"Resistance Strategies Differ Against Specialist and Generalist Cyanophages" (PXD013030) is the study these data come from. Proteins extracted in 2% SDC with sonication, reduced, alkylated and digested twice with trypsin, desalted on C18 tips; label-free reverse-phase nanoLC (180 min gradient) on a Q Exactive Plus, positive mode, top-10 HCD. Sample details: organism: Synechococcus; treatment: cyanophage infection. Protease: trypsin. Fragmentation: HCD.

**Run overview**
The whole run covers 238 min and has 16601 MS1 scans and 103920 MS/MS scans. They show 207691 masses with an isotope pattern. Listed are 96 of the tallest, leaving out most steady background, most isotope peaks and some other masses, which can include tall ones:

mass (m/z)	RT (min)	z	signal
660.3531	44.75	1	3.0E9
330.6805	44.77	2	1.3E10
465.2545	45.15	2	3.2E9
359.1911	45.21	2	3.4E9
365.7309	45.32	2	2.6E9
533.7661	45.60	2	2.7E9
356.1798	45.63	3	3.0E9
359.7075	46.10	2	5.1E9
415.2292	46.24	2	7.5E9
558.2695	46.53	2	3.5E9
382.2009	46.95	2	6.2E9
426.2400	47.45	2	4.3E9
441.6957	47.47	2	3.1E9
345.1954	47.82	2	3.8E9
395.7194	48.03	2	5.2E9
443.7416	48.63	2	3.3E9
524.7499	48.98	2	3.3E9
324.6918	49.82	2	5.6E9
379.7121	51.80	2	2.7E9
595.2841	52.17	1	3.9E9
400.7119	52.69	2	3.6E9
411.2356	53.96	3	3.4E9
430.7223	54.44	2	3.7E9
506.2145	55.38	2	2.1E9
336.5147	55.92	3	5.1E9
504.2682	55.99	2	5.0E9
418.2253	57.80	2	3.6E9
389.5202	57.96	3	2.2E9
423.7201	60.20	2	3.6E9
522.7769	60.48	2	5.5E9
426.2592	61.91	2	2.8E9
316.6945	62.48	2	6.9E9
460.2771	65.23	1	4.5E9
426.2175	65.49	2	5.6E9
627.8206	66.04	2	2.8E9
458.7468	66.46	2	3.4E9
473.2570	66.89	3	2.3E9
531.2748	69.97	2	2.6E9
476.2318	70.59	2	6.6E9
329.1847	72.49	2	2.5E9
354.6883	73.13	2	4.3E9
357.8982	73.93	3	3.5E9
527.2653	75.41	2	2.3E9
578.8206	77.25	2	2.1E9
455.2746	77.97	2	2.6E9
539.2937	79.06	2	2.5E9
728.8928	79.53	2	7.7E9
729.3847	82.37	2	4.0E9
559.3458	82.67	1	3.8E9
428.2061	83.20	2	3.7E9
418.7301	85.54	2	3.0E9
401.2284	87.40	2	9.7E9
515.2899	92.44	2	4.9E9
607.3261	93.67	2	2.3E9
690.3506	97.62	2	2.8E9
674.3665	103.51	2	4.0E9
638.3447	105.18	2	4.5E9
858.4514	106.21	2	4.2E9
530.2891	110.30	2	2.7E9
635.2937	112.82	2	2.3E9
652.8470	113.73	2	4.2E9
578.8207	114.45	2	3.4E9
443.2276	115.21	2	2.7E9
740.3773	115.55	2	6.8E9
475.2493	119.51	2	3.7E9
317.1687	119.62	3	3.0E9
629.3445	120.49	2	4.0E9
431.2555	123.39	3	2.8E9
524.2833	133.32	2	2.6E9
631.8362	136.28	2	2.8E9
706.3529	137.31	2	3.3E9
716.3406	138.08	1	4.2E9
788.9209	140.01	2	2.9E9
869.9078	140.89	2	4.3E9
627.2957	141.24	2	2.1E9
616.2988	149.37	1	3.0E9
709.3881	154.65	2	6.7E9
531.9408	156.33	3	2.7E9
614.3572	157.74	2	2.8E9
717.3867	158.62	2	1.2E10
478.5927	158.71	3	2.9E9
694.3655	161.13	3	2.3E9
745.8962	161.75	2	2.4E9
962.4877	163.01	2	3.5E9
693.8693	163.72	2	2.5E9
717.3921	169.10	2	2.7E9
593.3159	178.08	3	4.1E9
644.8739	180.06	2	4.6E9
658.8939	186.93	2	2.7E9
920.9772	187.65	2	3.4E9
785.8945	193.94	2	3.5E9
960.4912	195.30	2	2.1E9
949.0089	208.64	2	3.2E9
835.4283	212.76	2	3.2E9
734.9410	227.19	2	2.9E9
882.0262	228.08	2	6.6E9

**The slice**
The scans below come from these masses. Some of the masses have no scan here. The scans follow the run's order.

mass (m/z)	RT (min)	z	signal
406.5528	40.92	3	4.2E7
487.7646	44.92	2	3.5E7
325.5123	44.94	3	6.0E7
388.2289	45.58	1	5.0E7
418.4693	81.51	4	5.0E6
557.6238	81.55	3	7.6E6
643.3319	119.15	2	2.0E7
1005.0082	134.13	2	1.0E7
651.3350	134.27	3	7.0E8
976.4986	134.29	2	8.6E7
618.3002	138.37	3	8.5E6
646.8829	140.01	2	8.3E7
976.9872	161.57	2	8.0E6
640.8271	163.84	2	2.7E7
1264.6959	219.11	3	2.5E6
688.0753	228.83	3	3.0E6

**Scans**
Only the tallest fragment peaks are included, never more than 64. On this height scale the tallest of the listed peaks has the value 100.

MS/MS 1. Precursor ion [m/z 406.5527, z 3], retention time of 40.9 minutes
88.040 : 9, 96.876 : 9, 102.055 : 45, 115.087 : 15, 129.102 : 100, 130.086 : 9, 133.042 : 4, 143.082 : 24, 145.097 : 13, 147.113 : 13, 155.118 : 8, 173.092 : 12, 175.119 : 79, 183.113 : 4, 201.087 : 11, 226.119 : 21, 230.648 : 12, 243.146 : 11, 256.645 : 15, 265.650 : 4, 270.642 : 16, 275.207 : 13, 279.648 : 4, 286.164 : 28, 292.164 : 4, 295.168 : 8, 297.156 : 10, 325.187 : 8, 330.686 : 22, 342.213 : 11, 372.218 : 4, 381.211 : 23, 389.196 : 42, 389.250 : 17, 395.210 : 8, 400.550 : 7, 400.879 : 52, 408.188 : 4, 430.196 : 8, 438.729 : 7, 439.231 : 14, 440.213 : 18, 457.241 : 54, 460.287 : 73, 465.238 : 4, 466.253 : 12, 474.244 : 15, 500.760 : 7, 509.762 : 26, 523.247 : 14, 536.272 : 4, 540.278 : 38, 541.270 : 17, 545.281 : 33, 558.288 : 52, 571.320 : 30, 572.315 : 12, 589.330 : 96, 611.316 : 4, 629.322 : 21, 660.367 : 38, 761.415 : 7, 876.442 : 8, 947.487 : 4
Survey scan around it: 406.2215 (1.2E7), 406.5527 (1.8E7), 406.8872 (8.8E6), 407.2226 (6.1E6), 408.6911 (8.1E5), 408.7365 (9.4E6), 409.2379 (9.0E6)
Best candidate: KAAADTAEANKK
P(correct): 90%
Peak labels: y1 = 147.113, y2 = 275.207, y3 = 389.250, y4 = 460.287, y4(2+) = 230.648, y5 = 589.330, y5(2+) = 295.168, y6 = 660.367, y6(2+) = 330.686, y7 = 761.415, y7(2+) = 381.211, y8 = 876.442, y8(2+) = 438.729, y9 = 947.487, y9(2+) = 474.244, y10(2+) = 509.762, y11(2+) = 545.281, b4 = 342.213, b5 = 457.241, b6 = 558.288, b6(2+) = 279.648, b7 = 629.322, b11(2+) = 536.272, y1-H2O = 129.102, y1-NH3 = 130.086, y5-H2O = 571.320, y5-H2O(2+) = 286.164, y9-H2O(2+) = 465.238, y10-H2O(2+) = 500.760, b2-NH3 = 183.113, b4-NH3 = 325.187, b5-H2O = 439.231, b5-NH3 = 440.213, b6-H2O = 540.278, b6-H2O(2+) = 270.642, b7-H2O = 611.316, precursor-H2O(3+) = 400.550, precursor-NH3(3+) = 400.879, internal-AA-CO = 115.087, internal-AA = 143.082, internal-TA-CO = 145.097, internal-TA = 173.092, internal-AE = 201.087, internal-NK = 243.146, immonium D = 88.040, immonium E = 102.055

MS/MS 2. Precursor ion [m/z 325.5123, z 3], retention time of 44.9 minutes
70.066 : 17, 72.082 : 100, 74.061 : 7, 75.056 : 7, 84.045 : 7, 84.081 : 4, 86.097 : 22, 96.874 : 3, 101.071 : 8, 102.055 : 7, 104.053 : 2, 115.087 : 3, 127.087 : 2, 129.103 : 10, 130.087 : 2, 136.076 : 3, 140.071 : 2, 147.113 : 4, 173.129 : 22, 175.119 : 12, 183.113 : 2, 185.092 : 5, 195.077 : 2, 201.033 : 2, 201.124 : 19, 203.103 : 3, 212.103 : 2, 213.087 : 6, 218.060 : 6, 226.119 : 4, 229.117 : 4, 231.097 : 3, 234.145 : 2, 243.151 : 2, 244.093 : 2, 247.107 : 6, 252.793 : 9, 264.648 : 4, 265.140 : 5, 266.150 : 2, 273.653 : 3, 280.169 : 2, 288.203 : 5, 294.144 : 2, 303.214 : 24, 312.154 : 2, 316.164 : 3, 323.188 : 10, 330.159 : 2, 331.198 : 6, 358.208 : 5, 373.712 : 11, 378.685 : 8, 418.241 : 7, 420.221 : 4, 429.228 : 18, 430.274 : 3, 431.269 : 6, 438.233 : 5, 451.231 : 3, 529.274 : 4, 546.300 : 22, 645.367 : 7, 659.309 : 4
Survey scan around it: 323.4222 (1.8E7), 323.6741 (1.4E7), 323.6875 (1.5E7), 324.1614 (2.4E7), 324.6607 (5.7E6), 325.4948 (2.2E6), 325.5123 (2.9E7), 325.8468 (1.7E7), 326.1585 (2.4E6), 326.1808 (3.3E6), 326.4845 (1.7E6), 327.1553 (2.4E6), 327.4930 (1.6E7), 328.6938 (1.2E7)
Best candidate: VETVQDKR
P(correct): 90%
Peak labels: y1 = 175.119, y2 = 303.214, y3 = 418.241, y4 = 546.300, y4(2+) = 273.653, y5 = 645.367, y5(2+) = 323.188, y6(2+) = 373.712, y7(2+) = 438.233, b2 = 229.117, y4-NH3 = 529.274, y4-H2O(2+) = 264.648, y4-NH3(2+) = 265.140, b3-H2O = 312.154, a2 = 201.124, internal-ET-CO = 203.103, internal-ET-H2O = 213.087, internal-ET = 231.097, internal-QD = 244.093, immonium V = 72.082, immonium T = 74.061, immonium E-H2O = 84.045, immonium K-NH3 = 84.081, immonium Q = 101.071, immonium E = 102.055

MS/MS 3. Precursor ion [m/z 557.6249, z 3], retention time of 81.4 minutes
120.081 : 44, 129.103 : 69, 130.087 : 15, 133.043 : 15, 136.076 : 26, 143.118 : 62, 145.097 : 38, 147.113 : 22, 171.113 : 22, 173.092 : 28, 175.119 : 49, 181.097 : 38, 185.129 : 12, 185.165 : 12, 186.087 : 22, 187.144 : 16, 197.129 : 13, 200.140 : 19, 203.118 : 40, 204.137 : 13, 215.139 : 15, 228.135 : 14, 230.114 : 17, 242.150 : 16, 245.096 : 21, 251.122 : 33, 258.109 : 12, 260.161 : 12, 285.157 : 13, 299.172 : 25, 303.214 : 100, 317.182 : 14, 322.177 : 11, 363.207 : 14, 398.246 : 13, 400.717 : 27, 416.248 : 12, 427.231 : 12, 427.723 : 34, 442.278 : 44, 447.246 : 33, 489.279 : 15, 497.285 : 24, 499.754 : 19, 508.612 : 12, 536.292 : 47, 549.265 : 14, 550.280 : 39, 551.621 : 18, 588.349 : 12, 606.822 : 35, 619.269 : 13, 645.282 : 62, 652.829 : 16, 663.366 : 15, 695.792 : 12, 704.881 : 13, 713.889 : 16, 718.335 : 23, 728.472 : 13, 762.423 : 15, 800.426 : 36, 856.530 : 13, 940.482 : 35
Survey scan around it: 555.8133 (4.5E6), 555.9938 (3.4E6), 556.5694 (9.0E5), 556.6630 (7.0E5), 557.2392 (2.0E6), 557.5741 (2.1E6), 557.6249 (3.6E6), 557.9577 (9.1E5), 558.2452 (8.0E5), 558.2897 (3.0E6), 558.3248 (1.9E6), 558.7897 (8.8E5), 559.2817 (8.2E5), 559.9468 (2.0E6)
Best candidate: M[+15.9949]PTLLTGTDHVADKR
P(correct): 99%
Peak labels: y1 = 175.119, y2 = 303.214, y4 = 489.279, y5 = 588.349, y6(2+) = 363.207, y9(2+) = 499.754, y10(2+) = 550.280, y11(2+) = 606.822, y12(2+) = 663.366, y13(2+) = 713.889, y14(3+) = 508.612, b2 = 245.096, y13-H2O(2+) = 704.881, b2-CH4SO = 181.097, precursor-CH4SO(3+) = 536.292, precursor-H2O(3+) = 551.621

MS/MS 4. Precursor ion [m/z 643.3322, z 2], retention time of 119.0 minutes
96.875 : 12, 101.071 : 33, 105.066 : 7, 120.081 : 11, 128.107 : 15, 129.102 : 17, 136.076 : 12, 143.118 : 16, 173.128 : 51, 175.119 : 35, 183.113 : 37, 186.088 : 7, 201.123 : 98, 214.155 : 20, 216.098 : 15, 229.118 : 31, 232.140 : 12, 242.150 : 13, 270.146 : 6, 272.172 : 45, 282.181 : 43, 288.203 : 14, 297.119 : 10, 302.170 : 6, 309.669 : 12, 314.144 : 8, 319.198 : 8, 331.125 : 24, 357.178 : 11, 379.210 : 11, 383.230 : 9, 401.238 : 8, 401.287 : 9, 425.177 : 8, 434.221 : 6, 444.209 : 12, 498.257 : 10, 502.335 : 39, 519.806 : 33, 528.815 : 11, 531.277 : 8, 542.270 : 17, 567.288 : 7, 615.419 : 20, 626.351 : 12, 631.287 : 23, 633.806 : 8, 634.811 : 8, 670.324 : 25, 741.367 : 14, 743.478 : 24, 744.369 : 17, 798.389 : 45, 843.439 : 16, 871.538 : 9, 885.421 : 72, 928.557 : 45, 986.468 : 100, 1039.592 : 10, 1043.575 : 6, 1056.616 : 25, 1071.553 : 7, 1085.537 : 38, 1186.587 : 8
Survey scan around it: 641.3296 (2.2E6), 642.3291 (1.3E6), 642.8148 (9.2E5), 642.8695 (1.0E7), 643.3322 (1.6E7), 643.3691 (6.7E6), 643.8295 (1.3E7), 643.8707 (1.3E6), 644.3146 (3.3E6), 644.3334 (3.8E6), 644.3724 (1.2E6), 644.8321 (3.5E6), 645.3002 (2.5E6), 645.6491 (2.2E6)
Best candidate: VTVTSGAQYFGR
P(correct): 99%
Peak labels: y1 = 175.119, y2 = 232.140, y3 = 379.210, y4 = 542.270, y5 = 670.324, y6 = 741.367, y7 = 798.389, y8 = 885.421, y9 = 986.468, y10 = 1085.537, y11 = 1186.587, b2 = 201.123, b4 = 401.238, b2-H2O = 183.113, b3-H2O = 282.181, b4-H2O = 383.230, a2 = 173.128, precursor-NH3(2+) = 634.811, internal-SGA = 216.098, internal-TVT = 302.170, immonium Q = 101.071, immonium F = 120.081, immonium Y = 136.076

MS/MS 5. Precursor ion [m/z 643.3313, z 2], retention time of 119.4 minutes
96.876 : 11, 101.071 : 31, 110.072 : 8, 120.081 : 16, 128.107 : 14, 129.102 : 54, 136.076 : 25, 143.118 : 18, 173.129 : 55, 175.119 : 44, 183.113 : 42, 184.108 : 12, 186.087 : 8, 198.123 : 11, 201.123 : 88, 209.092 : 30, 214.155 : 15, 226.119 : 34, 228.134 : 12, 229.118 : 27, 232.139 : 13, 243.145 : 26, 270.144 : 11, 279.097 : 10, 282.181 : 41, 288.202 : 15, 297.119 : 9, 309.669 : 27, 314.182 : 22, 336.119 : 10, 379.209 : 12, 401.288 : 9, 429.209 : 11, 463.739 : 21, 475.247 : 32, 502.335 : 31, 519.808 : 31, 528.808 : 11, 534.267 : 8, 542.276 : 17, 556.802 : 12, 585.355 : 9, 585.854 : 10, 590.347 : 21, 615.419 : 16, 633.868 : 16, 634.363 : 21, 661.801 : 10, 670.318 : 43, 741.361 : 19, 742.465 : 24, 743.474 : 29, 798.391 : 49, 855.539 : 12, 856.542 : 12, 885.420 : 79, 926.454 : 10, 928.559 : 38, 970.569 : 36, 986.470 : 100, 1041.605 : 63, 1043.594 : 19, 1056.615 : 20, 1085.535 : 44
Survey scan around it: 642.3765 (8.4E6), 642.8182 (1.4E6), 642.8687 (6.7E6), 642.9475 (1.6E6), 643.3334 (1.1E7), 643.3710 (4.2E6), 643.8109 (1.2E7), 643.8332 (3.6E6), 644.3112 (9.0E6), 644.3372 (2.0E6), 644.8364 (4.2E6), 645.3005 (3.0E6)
Same precursor as scan 4 and at about the same time. The peaks in common include scan 4's y2, y3, y4, y6, y7, y8, y9 and y10.
Best candidate: VTVTSGAQYFGR
P(correct): 99%
Peak labels: y1 = 175.119, y2 = 232.139, y3 = 379.209, y4 = 542.276, y6 = 741.361, y7 = 798.391, y8 = 885.420, y9 = 986.470, y10 = 1085.535, b2 = 201.123, y10-H2O(2+) = 534.267, b2-H2O = 183.113, b3-H2O = 282.181, a2 = 173.129, immonium Q = 101.071, immonium F = 120.081, immonium Y = 136.076

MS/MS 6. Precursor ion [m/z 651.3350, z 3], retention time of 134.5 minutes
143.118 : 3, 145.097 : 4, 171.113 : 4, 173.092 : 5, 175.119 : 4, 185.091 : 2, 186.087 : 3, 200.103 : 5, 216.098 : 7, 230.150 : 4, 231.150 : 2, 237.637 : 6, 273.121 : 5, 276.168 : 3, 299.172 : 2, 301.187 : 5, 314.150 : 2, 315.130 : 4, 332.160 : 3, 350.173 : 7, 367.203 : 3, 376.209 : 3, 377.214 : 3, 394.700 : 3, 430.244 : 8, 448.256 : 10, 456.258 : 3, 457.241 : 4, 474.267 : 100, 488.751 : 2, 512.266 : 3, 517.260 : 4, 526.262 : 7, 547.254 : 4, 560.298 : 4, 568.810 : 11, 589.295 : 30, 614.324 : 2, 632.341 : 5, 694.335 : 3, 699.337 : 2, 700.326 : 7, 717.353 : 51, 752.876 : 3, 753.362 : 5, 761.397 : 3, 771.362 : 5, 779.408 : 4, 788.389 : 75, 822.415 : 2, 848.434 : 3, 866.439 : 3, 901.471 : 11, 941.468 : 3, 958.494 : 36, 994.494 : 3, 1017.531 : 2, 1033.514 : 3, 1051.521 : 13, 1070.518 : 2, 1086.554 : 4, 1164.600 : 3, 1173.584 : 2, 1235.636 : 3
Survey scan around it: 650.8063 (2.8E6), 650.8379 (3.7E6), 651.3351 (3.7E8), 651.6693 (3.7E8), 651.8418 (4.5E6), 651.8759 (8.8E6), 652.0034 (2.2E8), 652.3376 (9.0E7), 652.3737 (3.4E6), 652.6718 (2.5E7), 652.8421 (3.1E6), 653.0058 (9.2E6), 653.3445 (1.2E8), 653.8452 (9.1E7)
Best candidate: ATKFPSFSQGLAQDPTTR
P(correct): 99%
Peak labels: y1 = 175.119, y2 = 276.168, y3 = 377.214, y4 = 474.267, y4(2+) = 237.637, y5 = 589.295, y6 = 717.353, y7 = 788.389, y7(2+) = 394.700, y8 = 901.471, y9 = 958.494, y10 = 1086.554, y11 = 1173.584, y14(2+) = 752.876, b2 = 173.092, b3 = 301.187, b4 = 448.256, b6 = 632.341, b7 = 779.408, b8 = 866.439, b9 = 994.494, b10 = 1051.521, b10(2+) = 526.262, b11 = 1164.600, b12 = 1235.636, y4-H2O = 456.258, y4-NH3 = 457.241, y6-H2O = 699.337, y6-NH3 = 700.326, y6-H2O(2+) = 350.173, y7-NH3 = 771.362, y9-NH3 = 941.468, b4-H2O = 430.244, b6-H2O = 614.324, b7-H2O = 761.397, b8-H2O = 848.434, b9-H2O(2+) = 488.751, b10-H2O = 1033.514, b10-H2O(2+) = 517.260, a2 = 145.097, internal-GL-CO = 143.118, internal-GL = 171.113, internal-PS = 185.091, internal-QG = 186.087, internal-AQ = 200.103, internal-SQ = 216.098, internal-TK = 230.150, internal-SQG = 273.121, internal-QGL = 299.172, internal-FPS-H2O = 314.150, internal-AQD = 315.130, internal-FPS = 332.160, internal-PSFSQ = 547.254

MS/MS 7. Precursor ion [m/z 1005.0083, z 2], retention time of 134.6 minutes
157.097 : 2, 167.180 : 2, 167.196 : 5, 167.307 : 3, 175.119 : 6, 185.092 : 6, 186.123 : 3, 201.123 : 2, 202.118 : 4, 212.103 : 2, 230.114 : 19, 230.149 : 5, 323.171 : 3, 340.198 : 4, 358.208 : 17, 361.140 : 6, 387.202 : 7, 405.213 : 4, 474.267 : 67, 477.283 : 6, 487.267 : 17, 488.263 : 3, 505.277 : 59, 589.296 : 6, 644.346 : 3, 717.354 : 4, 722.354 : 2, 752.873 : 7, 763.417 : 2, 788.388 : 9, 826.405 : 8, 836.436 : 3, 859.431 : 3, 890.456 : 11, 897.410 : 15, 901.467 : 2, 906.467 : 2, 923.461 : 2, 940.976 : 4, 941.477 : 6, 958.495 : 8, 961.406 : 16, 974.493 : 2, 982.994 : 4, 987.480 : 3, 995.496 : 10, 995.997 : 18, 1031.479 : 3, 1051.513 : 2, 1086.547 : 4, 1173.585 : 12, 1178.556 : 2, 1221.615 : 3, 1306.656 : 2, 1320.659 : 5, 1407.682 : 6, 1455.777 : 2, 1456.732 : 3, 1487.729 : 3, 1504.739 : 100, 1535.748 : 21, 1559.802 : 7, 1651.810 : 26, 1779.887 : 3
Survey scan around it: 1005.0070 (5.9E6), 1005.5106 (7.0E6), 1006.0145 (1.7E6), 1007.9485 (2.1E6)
Relative to scan 6, the neutral mass is about 57.02 Da heavier. Shared peaks include scan 6's y5, y6, y7, y8, y9, y10, y11 and y14(2+). Moved by the same mass: that scan's b2 to 230.114, b3 to 358.208, b4 to 505.277, b7 to 836.436, b8 to 923.461.
Best candidate: [+57.0215]-ATKFPSFSQGLAQDPTTR
P(correct): 80%
Other possibilities: other, probability 20%
Peak labels: y1 = 175.119, y4 = 474.267, y5 = 589.296, y6 = 717.354, y7 = 788.388, y8 = 901.467, y9 = 958.495, y10 = 1086.547, y11 = 1173.585, y12 = 1320.659, y13 = 1407.682, y14 = 1504.739, y14(2+) = 752.873, y15 = 1651.810, y15(2+) = 826.405, y16 = 1779.887, y16(2+) = 890.456, y17(2+) = 940.976, b2 = 230.114, b3 = 358.208, b4 = 505.277, b7 = 836.436, b8 = 923.461, b9 = 1051.513, b11 = 1221.615, b14 = 1535.748, y9-NH3 = 941.477, b2-H2O = 212.103, b3-H2O = 340.198, b4-H2O = 487.267, a2 = 202.118, a4 = 477.283, precursor-H2O(2+) = 995.997, internal-PS-CO = 157.097, internal-PS = 185.092, internal-TK = 230.149

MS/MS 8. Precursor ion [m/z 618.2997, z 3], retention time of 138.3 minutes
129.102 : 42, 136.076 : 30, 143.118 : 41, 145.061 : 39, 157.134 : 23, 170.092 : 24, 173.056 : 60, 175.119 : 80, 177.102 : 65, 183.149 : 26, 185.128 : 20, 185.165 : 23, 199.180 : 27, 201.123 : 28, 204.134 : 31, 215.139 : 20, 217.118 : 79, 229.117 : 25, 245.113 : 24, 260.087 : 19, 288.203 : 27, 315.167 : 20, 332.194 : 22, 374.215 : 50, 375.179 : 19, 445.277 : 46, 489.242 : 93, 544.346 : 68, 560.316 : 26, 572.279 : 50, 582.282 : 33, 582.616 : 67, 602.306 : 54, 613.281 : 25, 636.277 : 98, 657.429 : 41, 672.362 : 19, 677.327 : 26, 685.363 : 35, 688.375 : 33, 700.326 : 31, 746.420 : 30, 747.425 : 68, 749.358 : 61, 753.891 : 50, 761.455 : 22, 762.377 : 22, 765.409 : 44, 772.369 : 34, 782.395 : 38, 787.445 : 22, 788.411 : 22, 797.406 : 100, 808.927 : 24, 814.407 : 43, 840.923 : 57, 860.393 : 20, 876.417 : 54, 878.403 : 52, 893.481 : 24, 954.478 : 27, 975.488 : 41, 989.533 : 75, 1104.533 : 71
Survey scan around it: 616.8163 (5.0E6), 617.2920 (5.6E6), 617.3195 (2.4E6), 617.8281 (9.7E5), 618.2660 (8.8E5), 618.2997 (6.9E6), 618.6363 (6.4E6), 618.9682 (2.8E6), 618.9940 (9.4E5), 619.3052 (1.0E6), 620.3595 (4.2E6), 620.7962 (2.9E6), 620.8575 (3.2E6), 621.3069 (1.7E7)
Best candidate: DGSSYRPLVELM[+15.9949]DQAR
P(correct): 99%
Peak labels: y1 = 175.119, y3 = 374.215, y4 = 489.242, y5 = 636.277, y6 = 749.358, y7 = 878.403, y11(2+) = 672.362, y12(2+) = 753.891, y13(2+) = 797.406, y14(2+) = 840.923, b2 = 173.056, b3 = 260.087, b8 = 876.417, b9 = 975.488, b10 = 1104.533, y5-CH4SO = 572.279, y6-CH4SO = 685.363, y7-CH4SO = 814.407, y7-H2O = 860.393, y13-CH4SO(2+) = 765.409, y14-CH4SO(2+) = 808.927, a2 = 145.061, immonium Y = 136.076

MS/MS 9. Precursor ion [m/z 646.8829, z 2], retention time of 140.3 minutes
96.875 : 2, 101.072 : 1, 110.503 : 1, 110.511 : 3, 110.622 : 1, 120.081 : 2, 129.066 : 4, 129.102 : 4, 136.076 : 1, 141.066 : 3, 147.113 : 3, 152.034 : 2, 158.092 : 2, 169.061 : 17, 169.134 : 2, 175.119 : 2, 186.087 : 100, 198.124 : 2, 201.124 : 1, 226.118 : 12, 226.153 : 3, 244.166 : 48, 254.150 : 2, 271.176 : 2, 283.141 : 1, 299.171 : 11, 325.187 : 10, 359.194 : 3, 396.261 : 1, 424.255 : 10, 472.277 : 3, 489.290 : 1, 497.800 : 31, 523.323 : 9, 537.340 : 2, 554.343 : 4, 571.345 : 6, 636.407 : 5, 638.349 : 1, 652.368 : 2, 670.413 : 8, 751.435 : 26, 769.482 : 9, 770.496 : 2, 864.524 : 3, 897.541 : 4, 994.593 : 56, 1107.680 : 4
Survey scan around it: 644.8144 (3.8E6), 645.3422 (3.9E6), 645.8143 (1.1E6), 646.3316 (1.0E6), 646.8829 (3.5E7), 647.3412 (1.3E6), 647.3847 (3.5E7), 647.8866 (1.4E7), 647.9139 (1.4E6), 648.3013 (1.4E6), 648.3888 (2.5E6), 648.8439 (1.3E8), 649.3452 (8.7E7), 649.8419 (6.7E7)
Best candidate: GQIPQVVVIDPK
P(correct): 99%
Peak labels: y1 = 147.113, y2 = 244.166, y3 = 359.194, y4 = 472.277, y5 = 571.345, y6 = 670.413, y7 = 769.482, y8 = 897.541, y9 = 994.593, y9(2+) = 497.800, y10 = 1107.680, y10(2+) = 554.343, b2 = 186.087, b3 = 299.171, y1-H2O = 129.102, y2-H2O = 226.153, y9-NH3(2+) = 489.290, b2-NH3 = 169.061, a2 = 158.092, a3 = 271.176, internal-PQ-CO = 198.124, internal-PQ = 226.118, internal-PQV = 325.187, internal-PQVV = 424.255, internal-PQVVV = 523.323, internal-PQVVVI = 636.407, immonium Q = 101.072

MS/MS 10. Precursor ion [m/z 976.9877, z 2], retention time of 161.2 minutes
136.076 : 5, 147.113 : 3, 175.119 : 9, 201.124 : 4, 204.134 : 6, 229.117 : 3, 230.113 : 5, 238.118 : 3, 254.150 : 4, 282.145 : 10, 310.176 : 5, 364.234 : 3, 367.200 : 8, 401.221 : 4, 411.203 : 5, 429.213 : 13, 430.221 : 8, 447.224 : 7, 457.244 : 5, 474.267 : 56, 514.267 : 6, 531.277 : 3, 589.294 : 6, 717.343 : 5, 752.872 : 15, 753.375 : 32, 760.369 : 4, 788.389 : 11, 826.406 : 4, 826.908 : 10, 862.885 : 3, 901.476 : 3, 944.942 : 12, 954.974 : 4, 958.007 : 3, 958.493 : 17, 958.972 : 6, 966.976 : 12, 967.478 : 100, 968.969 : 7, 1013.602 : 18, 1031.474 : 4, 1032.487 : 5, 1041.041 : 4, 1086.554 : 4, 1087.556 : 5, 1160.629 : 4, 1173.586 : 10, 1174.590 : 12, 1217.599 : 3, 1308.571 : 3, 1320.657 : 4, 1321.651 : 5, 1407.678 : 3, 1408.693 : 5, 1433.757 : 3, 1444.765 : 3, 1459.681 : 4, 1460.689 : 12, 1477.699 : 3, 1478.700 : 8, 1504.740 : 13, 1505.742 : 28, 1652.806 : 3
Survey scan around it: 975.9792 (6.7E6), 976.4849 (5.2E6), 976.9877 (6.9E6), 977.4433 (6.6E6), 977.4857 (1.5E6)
Compared with scan 6, the neutral mass is about 0.98 Da heavier. Shared peaks include scan 6's y1, y4, y5, y6, y7, y8 and y9. Moved by the same mass, divided by the ion's charge: that scan's y10 to 1087.556, y14(2+) to 753.375.
Best candidate: ATKFPSFSQ[+0.9840]GLAQDPTTR
P(correct): 95%
Peak labels: y1 = 175.119, y4 = 474.267, y5 = 589.294, y6 = 717.343, y7 = 788.389, y8 = 901.476, y9 = 958.493, y10 = 1087.556, y11 = 1174.590, y12 = 1321.651, y13 = 1408.693, y14 = 1505.742, y14(2+) = 753.375, y15 = 1652.806, y15(2+) = 826.908, y4-NH3 = 457.244

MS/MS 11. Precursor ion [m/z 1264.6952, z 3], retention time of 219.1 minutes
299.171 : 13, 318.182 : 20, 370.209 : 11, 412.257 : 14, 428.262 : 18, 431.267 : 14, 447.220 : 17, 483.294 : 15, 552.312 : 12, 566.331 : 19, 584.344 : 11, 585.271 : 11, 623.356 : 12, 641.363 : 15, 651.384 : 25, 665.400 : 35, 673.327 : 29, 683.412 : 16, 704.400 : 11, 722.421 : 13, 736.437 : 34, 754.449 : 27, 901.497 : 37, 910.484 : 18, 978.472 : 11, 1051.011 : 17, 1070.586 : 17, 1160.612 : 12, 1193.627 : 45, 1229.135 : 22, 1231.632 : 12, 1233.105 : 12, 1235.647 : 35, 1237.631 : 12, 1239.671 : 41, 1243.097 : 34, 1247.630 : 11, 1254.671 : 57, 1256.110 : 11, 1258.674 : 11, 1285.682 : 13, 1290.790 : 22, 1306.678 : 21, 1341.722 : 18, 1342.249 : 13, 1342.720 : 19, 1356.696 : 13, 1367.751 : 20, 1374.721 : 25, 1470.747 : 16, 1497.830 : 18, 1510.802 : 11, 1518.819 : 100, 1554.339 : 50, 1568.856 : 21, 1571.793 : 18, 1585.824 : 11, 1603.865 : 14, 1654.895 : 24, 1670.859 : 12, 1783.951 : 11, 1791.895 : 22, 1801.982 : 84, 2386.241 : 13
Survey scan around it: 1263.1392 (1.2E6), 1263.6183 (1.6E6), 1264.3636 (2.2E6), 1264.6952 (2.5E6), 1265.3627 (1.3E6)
Best candidate: LGIQATVAPQQLLAPC[+57.0215]LVDPHTVLPSPISGPTETIR picked at isotope +2
P(correct): 90%
Peak labels: y10 = 1070.586, y12 = 1254.671, y13 = 1367.751, y17 = 1801.982, y17(2+) = 901.497, y22 = 2386.241, y22(2+) = 1193.627, y23(2+) = 1229.135, y24(2+) = 1285.682, y25(2+) = 1342.249, y28(2+) = 1518.819, y29(2+) = 1554.339, y30(2+) = 1603.865, b4 = 412.257, b5 = 483.294, b6 = 584.344, b7 = 683.412, b8 = 754.449, y12-NH3 = 1237.631, y17-H2O = 1783.951, b6-H2O = 566.331, b7-H2O = 665.400, b8-H2O = 736.437, internal-GIQ = 299.171, internal-QQL = 370.209, internal-PC[+57.0215]LVD = 585.271, internal-PQQLLA = 651.384

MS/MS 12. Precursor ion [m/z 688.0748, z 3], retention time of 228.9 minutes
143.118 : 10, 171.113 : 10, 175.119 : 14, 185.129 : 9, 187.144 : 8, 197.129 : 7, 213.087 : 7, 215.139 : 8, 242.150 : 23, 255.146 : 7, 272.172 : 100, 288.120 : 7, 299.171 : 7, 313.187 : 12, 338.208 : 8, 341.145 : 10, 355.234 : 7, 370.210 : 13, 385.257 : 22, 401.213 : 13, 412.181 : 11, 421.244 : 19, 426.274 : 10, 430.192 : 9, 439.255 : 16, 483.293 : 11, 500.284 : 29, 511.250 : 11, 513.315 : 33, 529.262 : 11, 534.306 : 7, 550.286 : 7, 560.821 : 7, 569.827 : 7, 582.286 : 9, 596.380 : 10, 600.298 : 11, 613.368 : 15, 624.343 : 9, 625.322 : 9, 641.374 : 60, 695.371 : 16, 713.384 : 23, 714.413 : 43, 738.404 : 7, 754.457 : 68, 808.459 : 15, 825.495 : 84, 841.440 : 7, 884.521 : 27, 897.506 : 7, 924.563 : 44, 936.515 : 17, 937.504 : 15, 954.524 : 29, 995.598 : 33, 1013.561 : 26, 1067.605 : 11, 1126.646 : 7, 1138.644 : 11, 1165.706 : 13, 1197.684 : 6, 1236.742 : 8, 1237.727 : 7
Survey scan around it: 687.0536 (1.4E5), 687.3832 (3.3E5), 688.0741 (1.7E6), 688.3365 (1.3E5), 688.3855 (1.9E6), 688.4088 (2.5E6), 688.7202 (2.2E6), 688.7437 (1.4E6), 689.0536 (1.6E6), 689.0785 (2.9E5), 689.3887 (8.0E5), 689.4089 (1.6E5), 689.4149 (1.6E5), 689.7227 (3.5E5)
Best candidate: AGTEAVALIAGLAVALQQLPR
P(correct): 99%
Peak labels: y1 = 175.119, y2 = 272.172, y3 = 385.257, y4 = 513.315, y5 = 641.374, y6 = 754.457, y7 = 825.495, y8 = 924.563, y9 = 995.598, y11 = 1165.706, y12 = 1236.742, b5 = 430.192, b6 = 529.262, b7 = 600.298, b8 = 713.384, b10 = 897.506, b11 = 954.524, b12 = 1067.605, b13 = 1138.644, b14 = 1237.727, y2-NH3 = 255.146, y5-NH3 = 624.343, b4-H2O = 341.145, b5-H2O = 412.181, b6-H2O = 511.250, b7-H2O = 582.286, b8-H2O = 695.371, b9-H2O = 808.459, b11-H2O = 936.515, internal-AV-CO = 143.118, internal-AV = 171.113, internal-AL = 185.129, internal-LQ = 242.150, internal-GTE = 288.120, internal-ALQ = 313.187, internal-AVAL = 355.234, internal-LQQ = 370.210, internal-LQQL = 483.293

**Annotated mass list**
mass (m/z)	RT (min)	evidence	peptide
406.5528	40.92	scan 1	KAAADTAEANKK
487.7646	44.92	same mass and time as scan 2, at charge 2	VETVQDKR
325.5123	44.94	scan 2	VETVQDKR
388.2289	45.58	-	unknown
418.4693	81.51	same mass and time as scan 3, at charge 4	M[+15.9949]PTLLTGTDHVADKR
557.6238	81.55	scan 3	M[+15.9949]PTLLTGTDHVADKR
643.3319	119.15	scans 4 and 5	VTVTSGAQYFGR
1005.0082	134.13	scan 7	[+57.0215]-ATKFPSFSQGLAQDPTTR (uncertain)
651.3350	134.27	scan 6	ATKFPSFSQGLAQDPTTR
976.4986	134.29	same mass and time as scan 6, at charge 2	ATKFPSFSQGLAQDPTTR
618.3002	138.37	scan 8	DGSSYRPLVELM[+15.9949]DQAR
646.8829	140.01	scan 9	GQIPQVVVIDPK
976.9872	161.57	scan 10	ATKFPSFSQ[+0.9840]GLAQDPTTR
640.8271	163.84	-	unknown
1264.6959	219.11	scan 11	LGIQATVAPQQLLAPC[+57.0215]LVDPHTVLPSPISGPTETIR picked at isotope +2
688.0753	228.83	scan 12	AGTEAVALIAGLAVALQQLPR